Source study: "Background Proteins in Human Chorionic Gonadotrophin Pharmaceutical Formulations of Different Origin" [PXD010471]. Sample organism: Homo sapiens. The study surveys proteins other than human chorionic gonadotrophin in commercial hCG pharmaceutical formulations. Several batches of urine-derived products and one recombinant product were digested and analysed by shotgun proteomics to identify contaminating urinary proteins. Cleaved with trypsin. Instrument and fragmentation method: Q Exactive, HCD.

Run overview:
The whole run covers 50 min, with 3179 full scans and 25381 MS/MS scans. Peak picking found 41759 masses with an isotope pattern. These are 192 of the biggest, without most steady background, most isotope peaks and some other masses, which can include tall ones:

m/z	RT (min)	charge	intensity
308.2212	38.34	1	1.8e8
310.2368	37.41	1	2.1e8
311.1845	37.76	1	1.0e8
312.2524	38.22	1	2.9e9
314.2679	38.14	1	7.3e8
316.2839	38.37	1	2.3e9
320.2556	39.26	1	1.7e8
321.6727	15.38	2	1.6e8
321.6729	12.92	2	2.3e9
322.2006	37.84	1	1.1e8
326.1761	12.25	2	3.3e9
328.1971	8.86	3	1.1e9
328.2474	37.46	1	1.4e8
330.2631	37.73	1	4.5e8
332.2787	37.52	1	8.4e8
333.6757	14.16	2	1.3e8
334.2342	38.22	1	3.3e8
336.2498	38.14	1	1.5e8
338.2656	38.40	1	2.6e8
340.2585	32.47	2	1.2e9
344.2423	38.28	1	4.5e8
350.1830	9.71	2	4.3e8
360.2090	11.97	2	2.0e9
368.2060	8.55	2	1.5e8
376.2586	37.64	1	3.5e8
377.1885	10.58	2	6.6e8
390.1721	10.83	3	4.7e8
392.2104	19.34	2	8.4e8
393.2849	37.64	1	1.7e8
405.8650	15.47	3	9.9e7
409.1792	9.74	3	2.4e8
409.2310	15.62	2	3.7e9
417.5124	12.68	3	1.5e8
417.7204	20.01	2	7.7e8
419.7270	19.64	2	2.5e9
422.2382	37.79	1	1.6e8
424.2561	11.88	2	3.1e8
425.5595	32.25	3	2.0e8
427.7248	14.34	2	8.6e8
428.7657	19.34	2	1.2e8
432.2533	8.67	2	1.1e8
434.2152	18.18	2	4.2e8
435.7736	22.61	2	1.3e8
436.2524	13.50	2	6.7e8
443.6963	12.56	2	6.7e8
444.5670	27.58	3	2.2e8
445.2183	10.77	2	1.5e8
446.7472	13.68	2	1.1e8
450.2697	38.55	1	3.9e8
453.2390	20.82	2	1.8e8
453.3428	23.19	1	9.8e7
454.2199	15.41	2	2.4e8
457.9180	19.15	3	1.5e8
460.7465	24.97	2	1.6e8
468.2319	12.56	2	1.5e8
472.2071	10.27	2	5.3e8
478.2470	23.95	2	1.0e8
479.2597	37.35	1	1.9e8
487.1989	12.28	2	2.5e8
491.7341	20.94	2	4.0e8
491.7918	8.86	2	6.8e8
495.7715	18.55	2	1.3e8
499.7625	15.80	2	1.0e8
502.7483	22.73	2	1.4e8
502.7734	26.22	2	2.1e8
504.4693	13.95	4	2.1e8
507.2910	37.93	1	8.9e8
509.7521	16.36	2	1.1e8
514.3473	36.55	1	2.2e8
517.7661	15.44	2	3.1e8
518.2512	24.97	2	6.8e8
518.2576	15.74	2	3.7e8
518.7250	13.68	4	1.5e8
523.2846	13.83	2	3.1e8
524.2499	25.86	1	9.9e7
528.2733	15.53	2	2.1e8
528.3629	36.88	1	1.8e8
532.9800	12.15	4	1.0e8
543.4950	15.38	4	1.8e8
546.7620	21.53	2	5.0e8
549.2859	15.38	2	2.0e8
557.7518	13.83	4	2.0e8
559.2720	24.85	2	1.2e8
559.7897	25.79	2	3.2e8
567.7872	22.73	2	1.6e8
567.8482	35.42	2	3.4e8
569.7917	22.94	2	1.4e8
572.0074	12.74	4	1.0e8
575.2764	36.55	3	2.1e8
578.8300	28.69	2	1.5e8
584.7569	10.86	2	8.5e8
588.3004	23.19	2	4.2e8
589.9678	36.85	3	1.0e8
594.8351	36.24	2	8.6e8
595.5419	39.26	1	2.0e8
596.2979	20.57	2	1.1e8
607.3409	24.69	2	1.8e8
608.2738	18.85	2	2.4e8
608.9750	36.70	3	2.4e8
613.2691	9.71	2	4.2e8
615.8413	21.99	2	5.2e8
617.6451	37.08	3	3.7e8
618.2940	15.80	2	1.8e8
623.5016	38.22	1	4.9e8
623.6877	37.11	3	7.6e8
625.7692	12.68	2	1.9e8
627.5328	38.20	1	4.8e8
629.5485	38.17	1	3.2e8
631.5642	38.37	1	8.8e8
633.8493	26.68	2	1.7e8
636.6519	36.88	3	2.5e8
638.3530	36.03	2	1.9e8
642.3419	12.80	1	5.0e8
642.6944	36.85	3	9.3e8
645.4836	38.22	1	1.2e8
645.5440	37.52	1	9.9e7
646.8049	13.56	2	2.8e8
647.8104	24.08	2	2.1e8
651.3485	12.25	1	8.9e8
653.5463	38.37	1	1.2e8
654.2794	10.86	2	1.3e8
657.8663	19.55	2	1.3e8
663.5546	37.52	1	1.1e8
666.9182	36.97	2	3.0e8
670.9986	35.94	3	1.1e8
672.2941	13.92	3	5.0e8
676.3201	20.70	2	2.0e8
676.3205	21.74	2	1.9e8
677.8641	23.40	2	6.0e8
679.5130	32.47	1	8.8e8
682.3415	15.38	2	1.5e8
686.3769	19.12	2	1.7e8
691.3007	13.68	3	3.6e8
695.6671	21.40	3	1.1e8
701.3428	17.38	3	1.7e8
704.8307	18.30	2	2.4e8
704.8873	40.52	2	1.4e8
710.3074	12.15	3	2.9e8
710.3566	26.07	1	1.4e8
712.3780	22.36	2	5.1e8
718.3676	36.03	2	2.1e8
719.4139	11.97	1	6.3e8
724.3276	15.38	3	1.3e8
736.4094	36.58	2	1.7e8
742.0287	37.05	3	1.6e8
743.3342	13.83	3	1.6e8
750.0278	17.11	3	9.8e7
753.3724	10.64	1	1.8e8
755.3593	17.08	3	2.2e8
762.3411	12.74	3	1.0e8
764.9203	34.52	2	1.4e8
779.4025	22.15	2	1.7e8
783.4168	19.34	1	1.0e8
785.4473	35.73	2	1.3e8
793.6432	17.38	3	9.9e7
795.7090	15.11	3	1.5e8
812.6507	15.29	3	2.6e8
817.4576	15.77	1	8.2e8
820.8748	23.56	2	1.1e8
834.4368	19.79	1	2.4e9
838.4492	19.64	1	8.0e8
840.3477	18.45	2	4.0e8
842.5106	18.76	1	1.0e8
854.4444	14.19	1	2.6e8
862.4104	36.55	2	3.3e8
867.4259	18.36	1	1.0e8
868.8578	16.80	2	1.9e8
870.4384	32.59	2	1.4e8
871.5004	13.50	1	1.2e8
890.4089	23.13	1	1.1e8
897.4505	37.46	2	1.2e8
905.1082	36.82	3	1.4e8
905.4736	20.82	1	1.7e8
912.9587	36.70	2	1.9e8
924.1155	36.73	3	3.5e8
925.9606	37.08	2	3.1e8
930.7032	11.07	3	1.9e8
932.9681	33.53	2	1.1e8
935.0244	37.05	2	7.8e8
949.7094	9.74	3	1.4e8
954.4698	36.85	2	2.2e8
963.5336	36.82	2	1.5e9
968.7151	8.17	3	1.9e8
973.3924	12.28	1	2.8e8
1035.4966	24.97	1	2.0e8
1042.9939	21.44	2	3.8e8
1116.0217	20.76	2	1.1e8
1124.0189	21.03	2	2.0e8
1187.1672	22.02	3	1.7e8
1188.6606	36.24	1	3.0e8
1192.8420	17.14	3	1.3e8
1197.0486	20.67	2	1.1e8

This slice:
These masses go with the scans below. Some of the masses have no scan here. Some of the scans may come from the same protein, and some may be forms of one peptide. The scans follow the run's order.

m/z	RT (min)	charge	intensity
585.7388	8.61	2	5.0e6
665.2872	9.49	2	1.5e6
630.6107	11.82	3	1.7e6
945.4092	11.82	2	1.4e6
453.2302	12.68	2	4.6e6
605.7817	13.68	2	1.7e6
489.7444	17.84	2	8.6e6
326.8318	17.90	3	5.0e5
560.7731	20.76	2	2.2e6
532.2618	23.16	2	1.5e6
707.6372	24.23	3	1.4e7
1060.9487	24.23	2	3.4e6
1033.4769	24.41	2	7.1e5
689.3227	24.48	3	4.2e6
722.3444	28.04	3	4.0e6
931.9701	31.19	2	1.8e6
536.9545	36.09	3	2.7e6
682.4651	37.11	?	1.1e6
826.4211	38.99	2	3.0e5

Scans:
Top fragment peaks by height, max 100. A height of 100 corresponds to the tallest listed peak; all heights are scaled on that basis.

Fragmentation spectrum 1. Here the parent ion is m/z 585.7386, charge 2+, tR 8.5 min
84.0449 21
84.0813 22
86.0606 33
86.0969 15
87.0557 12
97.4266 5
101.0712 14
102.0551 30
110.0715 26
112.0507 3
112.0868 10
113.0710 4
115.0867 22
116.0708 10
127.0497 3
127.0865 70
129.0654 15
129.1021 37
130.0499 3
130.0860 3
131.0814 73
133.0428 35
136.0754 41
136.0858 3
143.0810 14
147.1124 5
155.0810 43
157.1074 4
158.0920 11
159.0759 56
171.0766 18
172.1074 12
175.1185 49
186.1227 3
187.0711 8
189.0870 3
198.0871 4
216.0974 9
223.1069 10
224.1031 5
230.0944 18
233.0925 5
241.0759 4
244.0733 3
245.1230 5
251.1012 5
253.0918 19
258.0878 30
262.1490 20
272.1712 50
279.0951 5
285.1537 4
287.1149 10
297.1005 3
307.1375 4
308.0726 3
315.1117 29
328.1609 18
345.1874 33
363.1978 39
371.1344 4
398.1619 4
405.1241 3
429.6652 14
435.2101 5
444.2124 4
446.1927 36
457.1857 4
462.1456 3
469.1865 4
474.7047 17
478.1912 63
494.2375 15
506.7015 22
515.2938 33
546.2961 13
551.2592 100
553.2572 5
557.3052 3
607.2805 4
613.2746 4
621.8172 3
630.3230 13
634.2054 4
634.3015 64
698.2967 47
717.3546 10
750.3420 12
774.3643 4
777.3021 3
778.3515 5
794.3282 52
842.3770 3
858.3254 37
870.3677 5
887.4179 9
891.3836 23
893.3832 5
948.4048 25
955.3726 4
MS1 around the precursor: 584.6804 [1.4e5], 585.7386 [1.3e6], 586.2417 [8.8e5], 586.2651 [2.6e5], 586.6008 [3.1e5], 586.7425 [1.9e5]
Sequences that fit:
#1 SAGPC(+57.02)M(+15.99)GMTSR, probability 99%
Source protein: Protein AMBP (AMBP, P02760)
Ion assignments: y1 = 175.1185 | y2 = 262.1490 | y3 = 363.1978 | y4 = 494.2375 | y5 = 551.2592 | y6 = 698.2967 | y7 = 858.3254 | y7^2 = 429.6652 | y8 = 955.3726 | y8^2 = 478.1912 | y9^2 = 506.7015 | b2 = 159.0759 | b3 = 216.0974 | y1-H2O = 157.1074 | y1-NH3 = 158.0920 | y2-NH3 = 245.1230 | y3-H2O = 345.1874 | y7-CH4SO = 794.3282 | y8-CH4SO = 891.3836 | y8-CH4SO^2 = 446.1927 | y8-H2O^2 = 469.1865 | y9-CH4SO = 948.4048 | y9-CH4SO^2 = 474.7047 | b3-H2O = 198.0871 | a2 = 131.0814 | internal GPC(+57.02) = 315.1117 | internal PC(+57.02)M(+15.99) = 405.1241 | internal GPC(+57.02)M(+15.99) = 462.1456 | imm(R-NH3) = 112.0868 | imm(C(cam)) = 133.0428

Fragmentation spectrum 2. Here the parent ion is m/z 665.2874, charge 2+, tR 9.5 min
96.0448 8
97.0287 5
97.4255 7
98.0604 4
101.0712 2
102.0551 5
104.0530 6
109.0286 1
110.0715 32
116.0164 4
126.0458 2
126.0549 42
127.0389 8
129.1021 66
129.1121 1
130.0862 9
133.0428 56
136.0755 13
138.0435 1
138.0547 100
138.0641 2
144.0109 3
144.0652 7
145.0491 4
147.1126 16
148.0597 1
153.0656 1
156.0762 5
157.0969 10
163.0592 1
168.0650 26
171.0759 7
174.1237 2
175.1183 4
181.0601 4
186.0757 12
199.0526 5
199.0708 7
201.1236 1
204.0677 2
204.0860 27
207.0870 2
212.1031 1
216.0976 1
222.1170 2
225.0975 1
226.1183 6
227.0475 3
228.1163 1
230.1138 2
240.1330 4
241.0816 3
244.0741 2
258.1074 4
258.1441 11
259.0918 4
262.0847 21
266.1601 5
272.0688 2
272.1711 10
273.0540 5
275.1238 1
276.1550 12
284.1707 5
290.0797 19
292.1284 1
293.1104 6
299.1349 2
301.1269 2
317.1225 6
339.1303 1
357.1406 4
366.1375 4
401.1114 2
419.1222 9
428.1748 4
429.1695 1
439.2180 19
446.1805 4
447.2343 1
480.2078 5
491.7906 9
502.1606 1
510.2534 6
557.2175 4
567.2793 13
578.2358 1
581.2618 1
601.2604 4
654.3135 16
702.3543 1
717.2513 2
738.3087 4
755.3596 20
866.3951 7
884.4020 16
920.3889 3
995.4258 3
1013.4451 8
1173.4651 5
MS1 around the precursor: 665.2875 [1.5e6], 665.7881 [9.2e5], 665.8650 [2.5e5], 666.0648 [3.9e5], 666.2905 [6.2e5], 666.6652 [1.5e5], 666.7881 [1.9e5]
Sequences that fit:
#1 GVC(+57.02)EETSGAYEK, probability 99%
Source protein: Protein AMBP (AMBP, P02760)
Ion assignments: y1 = 147.1126 | y2 = 276.1550 | y3 = 439.2180 | y4 = 510.2534 | y5 = 567.2793 | y6 = 654.3135 | y7 = 755.3596 | y8 = 884.4020 | y9 = 1013.4451 | y10 = 1173.4651 | b2 = 157.0969 | b3 = 317.1225 | y1-NH3 = 130.0862 | y2-H2O = 258.1441 | y8-H2O = 866.3951 | y9-H2O = 995.4258 | y10-H2O^2 = 578.2358 | a2 = 129.1021 | internal SGA = 216.0976 | internal GAY = 292.1284 | internal C(+57.02)EE-H2O = 401.1114 | internal C(+57.02)EE = 419.1222 | imm(E) = 102.0551 | imm(C(cam)) = 133.0428 | imm(Y) = 136.0755

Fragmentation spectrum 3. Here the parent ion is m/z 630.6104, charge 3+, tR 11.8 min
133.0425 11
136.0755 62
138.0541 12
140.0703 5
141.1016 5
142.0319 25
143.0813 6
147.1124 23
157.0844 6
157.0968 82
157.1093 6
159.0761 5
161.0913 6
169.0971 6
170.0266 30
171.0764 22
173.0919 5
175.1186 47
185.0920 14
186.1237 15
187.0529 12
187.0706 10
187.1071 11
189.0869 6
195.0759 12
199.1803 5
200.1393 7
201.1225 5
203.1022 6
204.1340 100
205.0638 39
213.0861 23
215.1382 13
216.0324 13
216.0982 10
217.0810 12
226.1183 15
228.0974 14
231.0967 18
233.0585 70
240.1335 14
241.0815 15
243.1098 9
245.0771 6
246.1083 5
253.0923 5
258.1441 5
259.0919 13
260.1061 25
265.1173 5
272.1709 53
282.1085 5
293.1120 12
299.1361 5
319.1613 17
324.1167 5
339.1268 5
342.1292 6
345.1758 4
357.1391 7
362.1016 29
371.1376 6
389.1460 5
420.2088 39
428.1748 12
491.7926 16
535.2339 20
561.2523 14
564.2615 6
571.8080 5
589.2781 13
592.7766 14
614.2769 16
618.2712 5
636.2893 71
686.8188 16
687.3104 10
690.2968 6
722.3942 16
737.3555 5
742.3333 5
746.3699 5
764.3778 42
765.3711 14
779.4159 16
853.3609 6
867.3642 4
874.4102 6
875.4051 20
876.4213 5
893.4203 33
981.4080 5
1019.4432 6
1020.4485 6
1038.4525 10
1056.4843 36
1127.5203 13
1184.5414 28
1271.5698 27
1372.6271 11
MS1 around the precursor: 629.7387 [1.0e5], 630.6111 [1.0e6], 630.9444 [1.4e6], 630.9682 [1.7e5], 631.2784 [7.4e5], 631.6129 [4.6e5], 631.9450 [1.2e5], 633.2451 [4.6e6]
Compared with scan 2, this peptide measures about 560.25 Da heavier. Recurring here: that scan's b2 and y1. Moved by the same mass: that scan's y5 to 1127.5203 (y10 here).
Sequences that fit:
#1 GVCEETSGAYEKTDTDGK, probability 99%
Source protein: Protein AMBP (AMBP, P02760)
Ion assignments: y1 = 147.1124 | y2 = 204.1340 | y3 = 319.1613 | y4 = 420.2088 | y5 = 535.2339 | y6 = 636.2893 | y7 = 764.3778 | y8 = 893.4203 | y9 = 1056.4843 | y10 = 1127.5203 | y10^2 = 564.2615 | y11 = 1184.5414 | y11^2 = 592.7766 | y12 = 1271.5698 | y13 = 1372.6271 | y13^2 = 686.8188 | y16^2 = 867.3642 | b2 = 157.0968 | b3 = 260.1061 | b4 = 389.1460 | y2-H2O = 186.1237 | y2-NH3 = 187.1071 | y6-H2O = 618.2712 | y7-H2O = 746.3699 | y8-H2O = 875.4051 | y14-H2O^2 = 742.3333 | b4-H2O = 371.1376 | internal TS-CO = 161.0913 | internal TS-H2O = 171.0764 | internal TS = 189.0869 | internal ET-CO = 203.1022 | internal CE-CO = 205.0638 | internal ET-H2O = 213.0861 | internal SGA = 216.0982 | internal TD = 217.0810 | internal TSG-H2O = 228.0974 | internal ET = 231.0967 | internal CE = 233.0585 | internal EK-H2O = 240.1335 | internal EE-H2O = 241.0815 | internal TSG = 246.1083 | internal EK = 258.1441 | internal EE = 259.0919 | internal YE-CO = 265.1173 | internal YE = 293.1120 | internal KTD = 345.1758 | internal CEE = 362.1016 | imm(Y) = 136.0755

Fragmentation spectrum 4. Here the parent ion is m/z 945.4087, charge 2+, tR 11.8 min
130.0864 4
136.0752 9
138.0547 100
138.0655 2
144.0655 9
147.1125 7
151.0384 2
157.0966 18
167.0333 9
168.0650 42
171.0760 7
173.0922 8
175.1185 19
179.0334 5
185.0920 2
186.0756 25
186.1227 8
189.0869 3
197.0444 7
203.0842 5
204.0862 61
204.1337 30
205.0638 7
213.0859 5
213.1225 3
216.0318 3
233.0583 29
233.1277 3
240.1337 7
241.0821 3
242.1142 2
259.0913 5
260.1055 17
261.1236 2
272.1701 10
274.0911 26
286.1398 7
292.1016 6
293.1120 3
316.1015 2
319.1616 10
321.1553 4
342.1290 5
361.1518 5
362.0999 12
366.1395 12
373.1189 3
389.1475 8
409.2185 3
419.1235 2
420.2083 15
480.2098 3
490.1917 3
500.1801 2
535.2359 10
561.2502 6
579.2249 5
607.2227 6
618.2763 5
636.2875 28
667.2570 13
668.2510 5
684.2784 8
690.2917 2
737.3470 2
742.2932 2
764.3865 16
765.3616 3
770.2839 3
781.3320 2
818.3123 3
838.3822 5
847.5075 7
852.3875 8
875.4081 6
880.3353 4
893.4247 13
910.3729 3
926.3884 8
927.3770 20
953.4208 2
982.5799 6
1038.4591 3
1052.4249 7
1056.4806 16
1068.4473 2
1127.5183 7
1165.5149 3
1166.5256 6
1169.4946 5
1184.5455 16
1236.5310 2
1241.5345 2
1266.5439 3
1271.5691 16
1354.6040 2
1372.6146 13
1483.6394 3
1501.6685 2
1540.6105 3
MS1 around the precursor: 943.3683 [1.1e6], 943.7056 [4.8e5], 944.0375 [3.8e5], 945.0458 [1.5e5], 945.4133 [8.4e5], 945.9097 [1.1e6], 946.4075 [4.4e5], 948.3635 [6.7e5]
Same neutral mass as scan 3, in a different charge state and at about the same time. Shared peaks include scan 3's y6, y7, y8, y9, y10, y11, y12 and y13.
Sequences that fit:
#1 GVCEETSGAYEKTDTDGK, probability 99%
Source protein: Protein AMBP (AMBP, P02760)
Ion assignments: y1 = 147.1125 | y2 = 204.1337 | y3 = 319.1616 | y4 = 420.2083 | y5 = 535.2359 | y6 = 636.2875 | y7 = 764.3865 | y8 = 893.4247 | y9 = 1056.4806 | y10 = 1127.5183 | y11 = 1184.5455 | y12 = 1271.5691 | y13 = 1372.6146 | y14 = 1501.6685 | b2 = 157.0966 | b3 = 260.1055 | b4 = 389.1475 | y1-NH3 = 130.0864 | y2-H2O = 186.1227 | y6-H2O = 618.2763 | y8-H2O = 875.4081 | y9-H2O = 1038.4591 | y11-H2O = 1166.5256 | y13-H2O = 1354.6040 | y14-H2O = 1483.6394 | b5-H2O = 500.1801 | b12-H2O = 1236.5310 | a4 = 361.1518 | internal CEE = 362.0999 | imm(Y) = 136.0752

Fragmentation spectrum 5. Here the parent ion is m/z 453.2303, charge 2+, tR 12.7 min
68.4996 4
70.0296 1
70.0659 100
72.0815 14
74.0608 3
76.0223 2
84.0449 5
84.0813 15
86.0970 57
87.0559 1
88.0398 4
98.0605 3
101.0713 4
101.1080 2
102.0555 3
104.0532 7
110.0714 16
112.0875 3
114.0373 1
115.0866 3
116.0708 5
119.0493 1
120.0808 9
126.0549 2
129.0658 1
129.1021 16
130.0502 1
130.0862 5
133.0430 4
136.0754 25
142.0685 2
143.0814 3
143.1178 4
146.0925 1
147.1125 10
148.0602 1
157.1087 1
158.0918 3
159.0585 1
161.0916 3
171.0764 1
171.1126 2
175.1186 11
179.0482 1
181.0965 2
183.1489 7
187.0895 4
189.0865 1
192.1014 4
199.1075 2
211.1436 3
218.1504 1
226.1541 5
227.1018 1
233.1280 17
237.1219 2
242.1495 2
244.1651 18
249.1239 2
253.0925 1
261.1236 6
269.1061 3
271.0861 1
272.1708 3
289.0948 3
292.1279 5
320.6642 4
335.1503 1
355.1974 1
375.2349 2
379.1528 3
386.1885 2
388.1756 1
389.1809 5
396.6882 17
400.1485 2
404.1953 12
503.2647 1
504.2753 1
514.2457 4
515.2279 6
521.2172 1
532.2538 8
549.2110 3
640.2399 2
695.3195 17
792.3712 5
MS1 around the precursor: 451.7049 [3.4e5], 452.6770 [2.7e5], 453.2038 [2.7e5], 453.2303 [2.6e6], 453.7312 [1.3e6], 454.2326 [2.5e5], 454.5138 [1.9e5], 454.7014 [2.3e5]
Sequences that fit:
#1 LPYQC(+57.02)PK, probability 95%
Source protein: Complement factor I (CFI, P05156)
Ion assignments: y1 = 147.1125 | y2 = 244.1651 | y3 = 404.1953 | y4 = 532.2538 | y5 = 695.3195 | y6 = 792.3712 | y6^2 = 396.6882 | b2 = 211.1436 | y1-H2O = 129.1021 | y1-NH3 = 130.0862 | y2-H2O = 226.1541 | y4-H2O = 514.2457 | y4-NH3 = 515.2279 | y6-NH3^2 = 388.1756 | a2 = 183.1489 | internal PY-CO = 233.1280 | internal PY = 261.1236 | internal QC(+57.02) = 289.0948 | internal YQ = 292.1279 | internal PYQ = 389.1809 | internal PYQC(+57.02) = 549.2110 | imm(P) = 70.0659 | imm(Q-NH3) = 84.0449 | imm(K-NH3) = 84.0813 | imm(L/I) = 86.0970 | imm(Q) = 101.0713 | imm(K) = 101.1080 | imm(C(cam)) = 133.0430 | imm(Y) = 136.0754

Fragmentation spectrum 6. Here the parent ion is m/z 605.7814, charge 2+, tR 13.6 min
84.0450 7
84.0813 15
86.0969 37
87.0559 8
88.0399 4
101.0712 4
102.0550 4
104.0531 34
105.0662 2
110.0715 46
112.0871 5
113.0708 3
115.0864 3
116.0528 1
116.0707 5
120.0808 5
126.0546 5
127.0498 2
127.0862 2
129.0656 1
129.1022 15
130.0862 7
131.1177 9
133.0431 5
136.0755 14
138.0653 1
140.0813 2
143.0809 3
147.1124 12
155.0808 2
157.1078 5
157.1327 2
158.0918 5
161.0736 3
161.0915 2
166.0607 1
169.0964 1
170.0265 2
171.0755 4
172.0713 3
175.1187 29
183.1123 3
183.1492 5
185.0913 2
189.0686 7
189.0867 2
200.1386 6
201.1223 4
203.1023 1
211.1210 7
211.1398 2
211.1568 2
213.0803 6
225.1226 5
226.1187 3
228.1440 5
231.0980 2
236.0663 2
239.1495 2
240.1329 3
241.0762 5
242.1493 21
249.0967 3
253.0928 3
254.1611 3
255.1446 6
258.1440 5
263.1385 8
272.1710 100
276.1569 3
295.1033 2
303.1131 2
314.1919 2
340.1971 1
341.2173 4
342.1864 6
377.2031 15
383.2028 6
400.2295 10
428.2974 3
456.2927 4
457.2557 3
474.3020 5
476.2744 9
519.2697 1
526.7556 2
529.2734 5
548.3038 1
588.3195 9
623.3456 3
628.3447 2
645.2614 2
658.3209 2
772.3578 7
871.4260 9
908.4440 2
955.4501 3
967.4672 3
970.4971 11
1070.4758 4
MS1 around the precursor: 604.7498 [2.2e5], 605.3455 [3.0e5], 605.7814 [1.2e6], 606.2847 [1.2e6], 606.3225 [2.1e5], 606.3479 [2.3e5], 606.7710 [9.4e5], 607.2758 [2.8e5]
Sequences that fit:
#1 MGNGNNFVTEK, probability 90%
Source protein: Protein AMBP (AMBP, P02760)
Ion assignments: y1 = 147.1124 | y2 = 276.1569 | y3 = 377.2031 | y4 = 476.2744 | y5 = 623.3456 | y8 = 908.4440 | b2 = 189.0686 | b3 = 303.1131 | y1-H2O = 129.1022 | y1-NH3 = 130.0862 | y2-H2O = 258.1440 | a2 = 161.0736 | imm(E-H2O) = 84.0450 | imm(K-NH3) = 84.0813 | imm(N) = 87.0559 | imm(E) = 102.0550 | imm(M) = 104.0531 | imm(F) = 120.0808

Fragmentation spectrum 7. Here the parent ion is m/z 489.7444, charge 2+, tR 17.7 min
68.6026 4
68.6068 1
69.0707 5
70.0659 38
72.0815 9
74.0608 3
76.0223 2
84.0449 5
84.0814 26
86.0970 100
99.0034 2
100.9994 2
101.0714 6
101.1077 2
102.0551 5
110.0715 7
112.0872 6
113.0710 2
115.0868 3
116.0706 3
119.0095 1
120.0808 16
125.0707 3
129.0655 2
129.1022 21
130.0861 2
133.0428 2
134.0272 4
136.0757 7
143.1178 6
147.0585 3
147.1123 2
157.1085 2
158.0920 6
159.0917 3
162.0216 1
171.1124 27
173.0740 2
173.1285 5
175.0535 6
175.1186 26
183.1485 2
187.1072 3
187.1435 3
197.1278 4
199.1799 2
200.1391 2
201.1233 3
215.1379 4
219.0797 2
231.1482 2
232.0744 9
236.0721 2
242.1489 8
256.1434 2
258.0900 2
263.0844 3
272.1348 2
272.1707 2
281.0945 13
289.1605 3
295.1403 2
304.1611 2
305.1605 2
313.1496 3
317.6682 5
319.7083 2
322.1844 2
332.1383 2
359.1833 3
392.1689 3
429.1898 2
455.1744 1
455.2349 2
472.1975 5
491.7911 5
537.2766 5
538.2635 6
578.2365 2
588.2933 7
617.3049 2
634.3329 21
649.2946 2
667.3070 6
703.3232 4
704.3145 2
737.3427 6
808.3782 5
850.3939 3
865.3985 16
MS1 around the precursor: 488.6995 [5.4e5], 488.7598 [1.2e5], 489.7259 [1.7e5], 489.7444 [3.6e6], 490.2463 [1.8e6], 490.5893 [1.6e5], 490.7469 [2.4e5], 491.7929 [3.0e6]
Sequences that fit:
#1 KFDVPCGGR, probability 85%
#2 something unlisted, probability 15%
Source protein: Collagen alpha-2(IV) chain (COL4A2, P08572)
Ion assignments: y1 = 175.1186 | y3 = 289.1605 | y4 = 392.1689 | y6 = 588.2933 | y7 = 703.3232 | y8 = 850.3939 | y1-H2O = 157.1085 | y1-NH3 = 158.0920 | y3-NH3 = 272.1348 | y5-NH3 = 472.1975 | a1 = 101.1077 | internal PCG = 258.0900 | imm(P) = 70.0659 | imm(V) = 72.0815 | imm(K-NH3) = 84.0814 | imm(R-NH3) = 112.0872 | imm(F) = 120.0808

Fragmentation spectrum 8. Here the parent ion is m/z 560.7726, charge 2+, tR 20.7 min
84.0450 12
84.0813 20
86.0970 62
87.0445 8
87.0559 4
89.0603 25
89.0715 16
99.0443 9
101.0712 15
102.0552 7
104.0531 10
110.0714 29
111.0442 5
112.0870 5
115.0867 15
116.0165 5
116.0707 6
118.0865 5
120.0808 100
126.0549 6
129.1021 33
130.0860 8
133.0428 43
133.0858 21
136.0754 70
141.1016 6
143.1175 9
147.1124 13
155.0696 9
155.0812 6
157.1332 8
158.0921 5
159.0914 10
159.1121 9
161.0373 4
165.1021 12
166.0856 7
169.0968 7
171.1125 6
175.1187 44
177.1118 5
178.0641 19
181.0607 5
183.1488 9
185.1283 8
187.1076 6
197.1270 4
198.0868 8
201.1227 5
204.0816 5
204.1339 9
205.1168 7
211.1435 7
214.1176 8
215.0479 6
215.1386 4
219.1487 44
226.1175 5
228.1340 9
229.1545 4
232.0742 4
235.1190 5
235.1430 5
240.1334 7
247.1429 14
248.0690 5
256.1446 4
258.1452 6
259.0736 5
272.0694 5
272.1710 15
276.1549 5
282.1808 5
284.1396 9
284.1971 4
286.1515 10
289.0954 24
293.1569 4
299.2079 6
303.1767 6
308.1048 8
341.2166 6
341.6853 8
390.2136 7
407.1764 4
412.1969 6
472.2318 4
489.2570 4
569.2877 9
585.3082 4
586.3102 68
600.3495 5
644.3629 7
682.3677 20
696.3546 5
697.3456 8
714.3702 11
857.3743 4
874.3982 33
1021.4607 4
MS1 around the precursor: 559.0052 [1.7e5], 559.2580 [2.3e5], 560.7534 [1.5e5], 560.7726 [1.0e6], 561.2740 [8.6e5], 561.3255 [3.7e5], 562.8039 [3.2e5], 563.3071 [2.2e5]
Sequences that fit:
#1 VFC(+57.02)QPWQR, probability 99%
Source protein: Complement factor I (CFI, P05156)
Ion assignments: y1 = 175.1187 | y2 = 303.1767 | y3 = 489.2570 | y4 = 586.3102 | y5 = 714.3702 | y6 = 874.3982 | y7 = 1021.4607 | b2 = 247.1429 | b3 = 407.1764 | y1-NH3 = 158.0921 | y2-NH3 = 286.1515 | y3-NH3 = 472.2318 | y4-NH3 = 569.2877 | y5-NH3 = 697.3456 | y6-NH3 = 857.3743 | a2 = 219.1487 | internal QPW = 412.1969 | imm(Q-NH3) = 84.0450 | imm(Q) = 101.0712 | imm(R-NH3) = 112.0870 | imm(F) = 120.0808 | imm(C(cam)) = 133.0428 | imm(W) = 159.0914

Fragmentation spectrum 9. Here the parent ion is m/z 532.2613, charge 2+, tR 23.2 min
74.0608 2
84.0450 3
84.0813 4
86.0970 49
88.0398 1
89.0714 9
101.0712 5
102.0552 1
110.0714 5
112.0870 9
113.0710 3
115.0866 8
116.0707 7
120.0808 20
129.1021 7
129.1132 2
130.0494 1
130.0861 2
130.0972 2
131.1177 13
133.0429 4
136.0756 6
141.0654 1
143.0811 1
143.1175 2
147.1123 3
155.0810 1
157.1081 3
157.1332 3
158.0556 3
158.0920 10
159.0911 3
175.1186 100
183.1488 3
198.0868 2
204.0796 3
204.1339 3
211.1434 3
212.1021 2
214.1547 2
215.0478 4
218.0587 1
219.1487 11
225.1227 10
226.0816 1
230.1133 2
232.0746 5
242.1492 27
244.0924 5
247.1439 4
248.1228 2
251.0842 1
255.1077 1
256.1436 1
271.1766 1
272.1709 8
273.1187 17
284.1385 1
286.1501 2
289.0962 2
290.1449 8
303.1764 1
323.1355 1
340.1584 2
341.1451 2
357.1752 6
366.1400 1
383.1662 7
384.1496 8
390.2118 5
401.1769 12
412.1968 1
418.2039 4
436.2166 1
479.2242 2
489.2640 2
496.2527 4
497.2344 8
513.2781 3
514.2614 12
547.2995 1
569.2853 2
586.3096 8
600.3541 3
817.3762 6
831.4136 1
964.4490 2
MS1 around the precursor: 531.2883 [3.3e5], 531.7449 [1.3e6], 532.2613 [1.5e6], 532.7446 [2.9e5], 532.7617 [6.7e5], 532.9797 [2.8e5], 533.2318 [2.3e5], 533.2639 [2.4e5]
Against scan 8, this peptide measures about 57.02 Da lighter. Recurring here: that scan's b2, y1, y2 and y4. Moved by the same mass: scan 8's y6 to 817.3762, y7 to 964.4490.
Sequences that fit:
#1 VFCQPWQR, probability 98%
Source protein: Complement factor I (CFI, P05156)
Ion assignments: y1 = 175.1186 | y2 = 303.1764 | y4 = 586.3096 | y6 = 817.3762 | y7 = 964.4490 | b2 = 247.1439 | y1-H2O = 157.1081 | y1-NH3 = 158.0920 | y2-NH3 = 286.1501 | y4-NH3 = 569.2853 | a2 = 219.1487 | internal QPW = 412.1968 | imm(Q-NH3) = 84.0450 | imm(Q) = 101.0712 | imm(R-NH3) = 112.0870 | imm(F) = 120.0808 | imm(R) = 129.1132 | imm(W) = 159.0911

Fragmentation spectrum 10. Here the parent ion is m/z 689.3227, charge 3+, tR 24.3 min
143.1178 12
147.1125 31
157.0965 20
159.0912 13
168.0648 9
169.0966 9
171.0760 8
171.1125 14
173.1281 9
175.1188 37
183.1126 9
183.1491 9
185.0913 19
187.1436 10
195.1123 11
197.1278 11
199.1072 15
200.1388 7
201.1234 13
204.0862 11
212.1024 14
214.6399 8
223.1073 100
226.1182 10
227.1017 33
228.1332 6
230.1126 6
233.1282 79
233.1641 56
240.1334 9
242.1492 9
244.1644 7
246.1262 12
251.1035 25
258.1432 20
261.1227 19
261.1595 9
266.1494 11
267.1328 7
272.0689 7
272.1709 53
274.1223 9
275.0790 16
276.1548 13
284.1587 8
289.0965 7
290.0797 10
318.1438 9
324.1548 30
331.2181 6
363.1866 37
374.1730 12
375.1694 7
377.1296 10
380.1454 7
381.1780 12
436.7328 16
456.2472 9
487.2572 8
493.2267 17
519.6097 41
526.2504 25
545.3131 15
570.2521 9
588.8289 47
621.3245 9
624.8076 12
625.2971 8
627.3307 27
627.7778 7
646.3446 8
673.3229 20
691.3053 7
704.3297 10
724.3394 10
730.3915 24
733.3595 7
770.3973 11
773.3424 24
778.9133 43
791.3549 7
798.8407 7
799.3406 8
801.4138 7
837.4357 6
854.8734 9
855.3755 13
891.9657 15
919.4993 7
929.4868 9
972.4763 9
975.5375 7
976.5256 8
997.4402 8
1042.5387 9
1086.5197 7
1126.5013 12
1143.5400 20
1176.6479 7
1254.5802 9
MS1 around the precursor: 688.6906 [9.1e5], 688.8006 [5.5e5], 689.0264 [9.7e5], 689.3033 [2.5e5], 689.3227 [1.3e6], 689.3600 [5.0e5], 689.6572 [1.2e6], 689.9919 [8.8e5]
Sequences that fit:
#1 LFPYGGC(+57.02)QGNGNKFYSEK, probability 99%
Source protein: Protein AMBP (AMBP, P02760)
Ion assignments: y1 = 147.1125 | y2 = 276.1548 | y3 = 363.1866 | y4 = 526.2504 | y5 = 673.3229 | y6 = 801.4138 | y8 = 972.4763 | y9 = 1086.5197 | y10 = 1143.5400 | y14^2 = 773.3424 | y15^2 = 854.8734 | y15^3 = 570.2521 | b2 = 261.1595 | y2-H2O = 258.1432 | y11-NH3 = 1254.5802 | a2 = 233.1641 | y15^2+i = 855.3755

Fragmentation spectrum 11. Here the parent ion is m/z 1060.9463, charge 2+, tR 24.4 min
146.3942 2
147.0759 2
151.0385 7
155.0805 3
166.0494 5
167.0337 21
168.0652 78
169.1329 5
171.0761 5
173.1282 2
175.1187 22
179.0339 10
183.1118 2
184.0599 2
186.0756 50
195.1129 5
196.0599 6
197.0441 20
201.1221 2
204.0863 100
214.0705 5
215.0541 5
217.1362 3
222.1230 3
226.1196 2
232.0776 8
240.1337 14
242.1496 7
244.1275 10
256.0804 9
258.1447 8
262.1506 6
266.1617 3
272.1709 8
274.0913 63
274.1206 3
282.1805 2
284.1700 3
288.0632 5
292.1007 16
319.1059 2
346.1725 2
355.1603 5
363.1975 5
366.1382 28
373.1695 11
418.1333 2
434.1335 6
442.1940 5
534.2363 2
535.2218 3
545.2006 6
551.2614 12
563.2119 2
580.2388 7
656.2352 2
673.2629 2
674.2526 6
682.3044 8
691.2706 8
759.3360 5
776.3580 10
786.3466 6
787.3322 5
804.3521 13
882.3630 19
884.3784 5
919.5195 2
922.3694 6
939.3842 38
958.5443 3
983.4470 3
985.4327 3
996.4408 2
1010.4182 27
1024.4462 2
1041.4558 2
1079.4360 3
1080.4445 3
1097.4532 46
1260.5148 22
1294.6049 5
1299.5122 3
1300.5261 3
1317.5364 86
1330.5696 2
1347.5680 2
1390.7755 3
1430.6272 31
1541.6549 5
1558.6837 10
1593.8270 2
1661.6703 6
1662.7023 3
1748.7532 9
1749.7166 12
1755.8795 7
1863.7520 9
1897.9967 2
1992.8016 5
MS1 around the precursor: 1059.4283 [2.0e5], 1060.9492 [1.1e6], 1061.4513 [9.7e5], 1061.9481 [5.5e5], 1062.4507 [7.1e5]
Against scan 1, this peptide measures about 950.42 Da heavier. The peaks in common include that scan's y1, y2, y3 and y5.
Sequences that fit:
#1 KEDSCQLGYSAGPCMGMTSR, probability 99%
Source protein: Protein AMBP (AMBP, P02760)
Ion assignments: y1 = 175.1187 | y2 = 262.1506 | y3 = 363.1975 | y5 = 551.2614 | y6 = 682.3044 | y8 = 882.3630 | y9 = 939.3842 | y10 = 1010.4182 | y11 = 1097.4532 | y12 = 1260.5148 | y13 = 1317.5364 | y14 = 1430.6272 | y15 = 1558.6837 | y16 = 1661.6703 | y18 = 1863.7520 | y19 = 1992.8016 | b2 = 258.1447 | b3 = 373.1695 | b5 = 563.2119 | b6 = 691.2706 | b7 = 804.3521 | b9 = 1024.4462 | y3-NH3 = 346.1725 | y5-NH3 = 534.2363 | y11-H2O = 1079.4360 | y13-H2O = 1299.5122 | y13-NH3 = 1300.5261 | y15-NH3 = 1541.6549 | b2-H2O = 240.1337 | b3-H2O = 355.1603 | b4-H2O = 442.1940 | b5-H2O = 545.2006 | b6-H2O = 673.2629 | b6-NH3 = 674.2526 | b7-H2O = 786.3466 | b7-NH3 = 787.3322 | a5 = 535.2218 | a7 = 776.3580 | a9 = 996.4408 | internal GP = 155.0805 | internal AGP = 226.1196 | internal QL = 242.1496 | internal SCQ = 319.1059 | internal DSCQ = 434.1335 | y11-H2O+i = 1080.4445

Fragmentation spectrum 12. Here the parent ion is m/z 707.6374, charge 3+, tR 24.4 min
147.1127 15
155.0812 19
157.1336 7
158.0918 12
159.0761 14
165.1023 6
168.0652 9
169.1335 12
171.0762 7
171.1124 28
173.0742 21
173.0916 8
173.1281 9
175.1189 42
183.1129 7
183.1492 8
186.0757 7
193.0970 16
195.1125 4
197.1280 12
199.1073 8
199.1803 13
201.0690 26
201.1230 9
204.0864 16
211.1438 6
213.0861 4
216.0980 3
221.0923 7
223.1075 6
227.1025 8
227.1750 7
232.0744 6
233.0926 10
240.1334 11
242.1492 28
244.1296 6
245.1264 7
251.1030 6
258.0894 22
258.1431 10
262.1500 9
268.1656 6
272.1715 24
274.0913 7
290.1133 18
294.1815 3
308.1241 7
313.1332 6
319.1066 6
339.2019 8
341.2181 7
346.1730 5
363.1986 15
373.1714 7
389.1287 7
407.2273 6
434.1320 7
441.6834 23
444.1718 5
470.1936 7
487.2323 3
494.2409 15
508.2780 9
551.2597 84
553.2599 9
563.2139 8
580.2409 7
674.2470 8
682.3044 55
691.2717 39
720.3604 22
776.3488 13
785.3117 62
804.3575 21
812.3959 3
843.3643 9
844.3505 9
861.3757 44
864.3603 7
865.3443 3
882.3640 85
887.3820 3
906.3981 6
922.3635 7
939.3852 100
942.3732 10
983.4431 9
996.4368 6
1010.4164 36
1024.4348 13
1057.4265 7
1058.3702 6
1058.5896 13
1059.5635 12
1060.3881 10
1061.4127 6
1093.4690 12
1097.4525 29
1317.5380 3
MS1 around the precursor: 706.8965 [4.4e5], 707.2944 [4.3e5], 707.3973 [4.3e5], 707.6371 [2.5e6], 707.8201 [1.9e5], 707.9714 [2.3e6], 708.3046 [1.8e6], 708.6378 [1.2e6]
Same neutral mass as scan 11, at another charge and at about the same time. Recurring here: scan 11's y3, y5, y6, y8, y9, y10, y11 and y13.
Sequences that fit:
#1 KEDSCQLGYSAGPCMGMTSR, probability 99%
Source protein: Protein AMBP (AMBP, P02760)
Ion assignments: y1 = 175.1189 | y2 = 262.1500 | y3 = 363.1986 | y4 = 494.2409 | y5 = 551.2597 | y6 = 682.3044 | y7 = 785.3117 | y8 = 882.3640 | y8^2 = 441.6834 | y9 = 939.3852 | y9^2 = 470.1936 | y10 = 1010.4164 | y11 = 1097.4525 | y13 = 1317.5380 | b2 = 258.1431 | b3 = 373.1714 | b5 = 563.2139 | b6 = 691.2717 | b7 = 804.3575 | b8 = 861.3757 | b9 = 1024.4348 | y1-NH3 = 158.0918 | y2-NH3 = 245.1264 | y3-NH3 = 346.1730 | y8-H2O = 864.3603 | y8-NH3 = 865.3443 | y9-NH3 = 922.3635 | b2-H2O = 240.1334 | b6-NH3 = 674.2470 | b8-H2O = 843.3643 | b8-NH3 = 844.3505 | b10-H2O = 1093.4690 | internal GP = 155.0812 | internal SA = 159.0761 | internal LG = 171.1124 | internal PC-CO = 173.0742 | internal GY-CO = 193.0970 | internal PC = 201.0690 | internal SAG = 216.0980 | internal GY = 221.0923 | internal YS-CO = 223.1075 | internal CQ = 232.0744 | internal YS-H2O = 233.0926 | internal QL = 242.1492 | internal YS = 251.1030 | internal GPC = 258.0894 | internal GYS-H2O = 290.1133 | internal GYS = 308.1241 | internal SCQ = 319.1066 | internal GPCM = 389.1287 | internal DSCQ = 434.1320

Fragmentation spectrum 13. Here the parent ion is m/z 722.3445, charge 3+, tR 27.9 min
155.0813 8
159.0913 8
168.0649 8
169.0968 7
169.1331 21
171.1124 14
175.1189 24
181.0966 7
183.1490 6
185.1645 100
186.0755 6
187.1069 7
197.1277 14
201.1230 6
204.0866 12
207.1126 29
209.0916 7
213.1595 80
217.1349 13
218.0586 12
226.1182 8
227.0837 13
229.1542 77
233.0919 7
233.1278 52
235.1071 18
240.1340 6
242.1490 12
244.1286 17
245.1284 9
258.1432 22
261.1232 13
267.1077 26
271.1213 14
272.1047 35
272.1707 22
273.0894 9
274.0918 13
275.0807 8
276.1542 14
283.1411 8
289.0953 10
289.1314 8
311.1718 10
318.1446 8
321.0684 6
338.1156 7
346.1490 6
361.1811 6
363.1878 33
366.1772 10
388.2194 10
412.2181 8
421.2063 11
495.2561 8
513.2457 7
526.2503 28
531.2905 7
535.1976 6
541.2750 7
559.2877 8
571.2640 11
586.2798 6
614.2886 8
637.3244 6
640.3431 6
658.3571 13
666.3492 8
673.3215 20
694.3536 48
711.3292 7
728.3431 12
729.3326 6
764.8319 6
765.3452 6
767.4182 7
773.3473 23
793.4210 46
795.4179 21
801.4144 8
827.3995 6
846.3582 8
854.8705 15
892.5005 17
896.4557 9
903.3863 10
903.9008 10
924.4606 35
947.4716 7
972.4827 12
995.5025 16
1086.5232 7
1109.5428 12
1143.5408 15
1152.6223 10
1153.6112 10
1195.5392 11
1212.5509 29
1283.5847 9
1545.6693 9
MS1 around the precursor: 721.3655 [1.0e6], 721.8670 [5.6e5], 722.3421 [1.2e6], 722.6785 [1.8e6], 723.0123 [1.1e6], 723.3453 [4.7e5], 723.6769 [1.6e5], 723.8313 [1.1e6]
Relative to scan 10, this peptide measures about 99.07 Da heavier. Shared peaks include that scan's y4, y5, y6, y8, y9, y10, y14^2 and y15^2.
Sequences that fit:
#1 VLFPYGGC(+57.02)QGNGNKFYSEK, probability 99%
Source protein: Protein AMBP (AMBP, P02760)
Ion assignments: y2 = 276.1542 | y3 = 363.1878 | y4 = 526.2503 | y5 = 673.3215 | y6 = 801.4144 | y8 = 972.4827 | y9 = 1086.5232 | y10 = 1143.5408 | y14 = 1545.6693 | y14^2 = 773.3473 | y15^2 = 854.8705 | y16^2 = 903.3863 | b2 = 213.1595 | y2-H2O = 258.1432 | y14-NH3^2 = 764.8319 | y15-NH3^2 = 846.3582 | a2 = 185.1645 | internal GGC(+57.02) = 275.0807 | internal PYG = 318.1446 | internal PYGGC(+57.02) = 535.1976

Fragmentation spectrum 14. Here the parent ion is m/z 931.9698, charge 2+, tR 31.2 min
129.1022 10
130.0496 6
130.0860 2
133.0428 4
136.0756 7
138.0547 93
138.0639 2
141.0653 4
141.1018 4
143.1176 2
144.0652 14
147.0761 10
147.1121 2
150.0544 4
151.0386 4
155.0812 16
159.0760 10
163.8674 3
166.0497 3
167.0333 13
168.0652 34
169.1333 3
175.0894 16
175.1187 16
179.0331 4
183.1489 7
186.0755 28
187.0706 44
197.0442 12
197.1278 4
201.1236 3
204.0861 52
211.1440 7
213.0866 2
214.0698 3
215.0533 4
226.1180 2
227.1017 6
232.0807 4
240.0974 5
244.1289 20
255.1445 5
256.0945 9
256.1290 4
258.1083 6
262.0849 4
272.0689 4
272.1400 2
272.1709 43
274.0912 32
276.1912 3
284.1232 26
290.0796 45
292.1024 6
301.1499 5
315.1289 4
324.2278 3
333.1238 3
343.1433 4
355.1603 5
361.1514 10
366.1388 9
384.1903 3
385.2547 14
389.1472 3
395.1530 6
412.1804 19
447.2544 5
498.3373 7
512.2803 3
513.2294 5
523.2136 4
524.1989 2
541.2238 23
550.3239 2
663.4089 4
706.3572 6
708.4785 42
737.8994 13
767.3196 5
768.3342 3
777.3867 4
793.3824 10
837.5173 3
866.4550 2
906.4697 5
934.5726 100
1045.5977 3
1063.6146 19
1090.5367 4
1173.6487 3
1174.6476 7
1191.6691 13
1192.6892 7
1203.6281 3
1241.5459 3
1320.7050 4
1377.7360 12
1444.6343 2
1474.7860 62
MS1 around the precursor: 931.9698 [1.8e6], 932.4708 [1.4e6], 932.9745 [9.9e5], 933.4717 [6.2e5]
Sequences that fit:
#1 EC(+57.02)VPGEQEPEPILIPR, probability 99%
Source protein: Protein AMBP (AMBP, P02760)
Ion assignments: y1 = 175.1187 | y2 = 272.1709 | y3 = 385.2547 | y4 = 498.3373 | y6 = 708.4785 | y7 = 837.5173 | y8 = 934.5726 | y9 = 1063.6146 | y10 = 1191.6691 | y11 = 1320.7050 | y12 = 1377.7360 | y13 = 1474.7860 | y13^2 = 737.8994 | b2 = 290.0796 | b3 = 389.1472 | y2-NH3 = 255.1445 | y9-H2O = 1045.5977 | y10-H2O = 1173.6487 | y10-NH3 = 1174.6476 | b2-H2O = 272.0689 | a2 = 262.0849 | a3 = 361.1514 | internal PGE = 284.1232 | internal GEQ = 315.1289 | internal PIL = 324.2278 | internal QEP = 355.1603 | internal PGEQ = 412.1804 | internal PGEQE = 541.2238 | internal PEPIL = 550.3239 | internal PEPILI = 663.4089 | imm(C(cam)) = 133.0428

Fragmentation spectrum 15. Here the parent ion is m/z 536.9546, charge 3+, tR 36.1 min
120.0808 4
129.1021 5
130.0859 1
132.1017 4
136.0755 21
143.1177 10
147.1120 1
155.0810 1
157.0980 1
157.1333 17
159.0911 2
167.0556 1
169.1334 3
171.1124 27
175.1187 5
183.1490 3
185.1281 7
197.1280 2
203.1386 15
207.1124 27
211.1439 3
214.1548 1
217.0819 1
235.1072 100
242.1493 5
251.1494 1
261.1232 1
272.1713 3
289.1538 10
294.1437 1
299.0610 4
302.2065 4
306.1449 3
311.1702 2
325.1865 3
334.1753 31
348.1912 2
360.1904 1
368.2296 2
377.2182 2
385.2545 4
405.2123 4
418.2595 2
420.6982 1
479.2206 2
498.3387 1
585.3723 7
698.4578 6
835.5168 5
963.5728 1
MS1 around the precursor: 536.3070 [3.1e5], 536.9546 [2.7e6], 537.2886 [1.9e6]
Sequences that fit:
#1 ALASECAQHLSLPLR, probability 99%
Source protein: Peptidoglycan recognition protein 1 (PGLYRP1, O75594)
Ion assignments: y1 = 175.1187 | y3 = 385.2545 | y4 = 498.3387 | y5 = 585.3723 | y6 = 698.4578 | y7 = 835.5168 | y7^2 = 418.2595 | y8 = 963.5728 | b2 = 185.1281 | y3-NH3 = 368.2296 | b4-H2O = 325.1865 | a2 = 157.1333

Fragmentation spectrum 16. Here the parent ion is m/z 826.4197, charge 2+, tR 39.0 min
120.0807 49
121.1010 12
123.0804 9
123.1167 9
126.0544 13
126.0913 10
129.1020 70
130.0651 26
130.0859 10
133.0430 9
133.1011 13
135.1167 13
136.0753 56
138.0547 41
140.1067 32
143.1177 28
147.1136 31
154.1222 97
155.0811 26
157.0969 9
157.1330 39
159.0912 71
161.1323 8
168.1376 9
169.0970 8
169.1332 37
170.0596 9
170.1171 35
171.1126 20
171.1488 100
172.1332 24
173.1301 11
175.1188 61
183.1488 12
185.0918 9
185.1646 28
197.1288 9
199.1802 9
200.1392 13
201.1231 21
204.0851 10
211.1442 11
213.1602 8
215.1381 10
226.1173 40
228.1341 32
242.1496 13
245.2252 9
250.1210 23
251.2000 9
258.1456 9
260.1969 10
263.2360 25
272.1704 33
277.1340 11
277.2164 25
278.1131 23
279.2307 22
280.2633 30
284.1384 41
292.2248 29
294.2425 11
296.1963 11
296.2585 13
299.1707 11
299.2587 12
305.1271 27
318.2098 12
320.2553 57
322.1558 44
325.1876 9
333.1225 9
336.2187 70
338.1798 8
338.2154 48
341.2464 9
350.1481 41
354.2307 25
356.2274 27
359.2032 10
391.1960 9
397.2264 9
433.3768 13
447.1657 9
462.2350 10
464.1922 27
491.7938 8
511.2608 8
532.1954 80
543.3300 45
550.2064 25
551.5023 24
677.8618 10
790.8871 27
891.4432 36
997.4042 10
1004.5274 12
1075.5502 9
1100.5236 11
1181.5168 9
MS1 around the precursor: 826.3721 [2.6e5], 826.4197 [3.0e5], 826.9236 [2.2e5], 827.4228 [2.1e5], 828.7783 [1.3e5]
Sequences that fit:
#1 WYNLAIGSTCPWLK, probability 95%
Source protein: Protein AMBP (AMBP, P02760)
Ion assignments: y1 = 147.1136 | y2 = 260.1969 | y4 = 543.3300 | y8 = 891.4432 | y9 = 1004.5274 | y10 = 1075.5502 | b2 = 350.1481 | b3 = 464.1922 | y1-H2O = 129.1020 | y1-NH3 = 130.0859 | b3-NH3 = 447.1657 | a2 = 322.1558 | imm(Y) = 136.0753 | imm(W) = 159.0912

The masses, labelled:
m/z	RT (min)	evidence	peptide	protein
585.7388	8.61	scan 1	SAGPC(+57.02)M(+15.99)GMTSR	AMBP
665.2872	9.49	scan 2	GVC(+57.02)EETSGAYEK	AMBP
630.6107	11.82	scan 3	GVCEETSGAYEKTDTDGK	AMBP
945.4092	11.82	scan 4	GVCEETSGAYEKTDTDGK	AMBP
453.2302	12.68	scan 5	LPYQC(+57.02)PK	CFI
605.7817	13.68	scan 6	MGNGNNFVTEK	AMBP
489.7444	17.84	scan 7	KFDVPCGGR	COL4A2
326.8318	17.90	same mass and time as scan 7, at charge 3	KFDVPCGGR	COL4A2
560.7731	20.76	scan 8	VFC(+57.02)QPWQR	CFI
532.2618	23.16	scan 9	VFCQPWQR	CFI
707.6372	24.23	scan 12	KEDSCQLGYSAGPCMGMTSR	AMBP
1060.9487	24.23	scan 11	KEDSCQLGYSAGPCMGMTSR	AMBP
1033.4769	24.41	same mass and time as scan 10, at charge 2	LFPYGGC(+57.02)QGNGNKFYSEK	AMBP
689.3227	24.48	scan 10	LFPYGGC(+57.02)QGNGNKFYSEK	AMBP
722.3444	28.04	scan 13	VLFPYGGC(+57.02)QGNGNKFYSEK	AMBP
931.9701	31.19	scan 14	EC(+57.02)VPGEQEPEPILIPR	AMBP
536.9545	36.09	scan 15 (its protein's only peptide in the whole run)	ALASECAQHLSLPLR	PGLYRP1 (rests on one peptide)
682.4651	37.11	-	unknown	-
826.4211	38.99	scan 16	WYNLAIGSTCPWLK	AMBP

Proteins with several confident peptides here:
- Scans 1, 2, 3, 4, 6, 10, 11, 12, 13, 14 and 16: 9 peptides of Protein AMBP (AMBP, P02760). These scans cover residues 44-57, 89-106, 187-202, 227-246, 265-275 and 313-331 of its 352 residues.
- Scans 5, 8 and 9: 2 peptides of Complement factor I (CFI, P05156). These scans cover residues 46-53 and 63-69 of its 583 residues.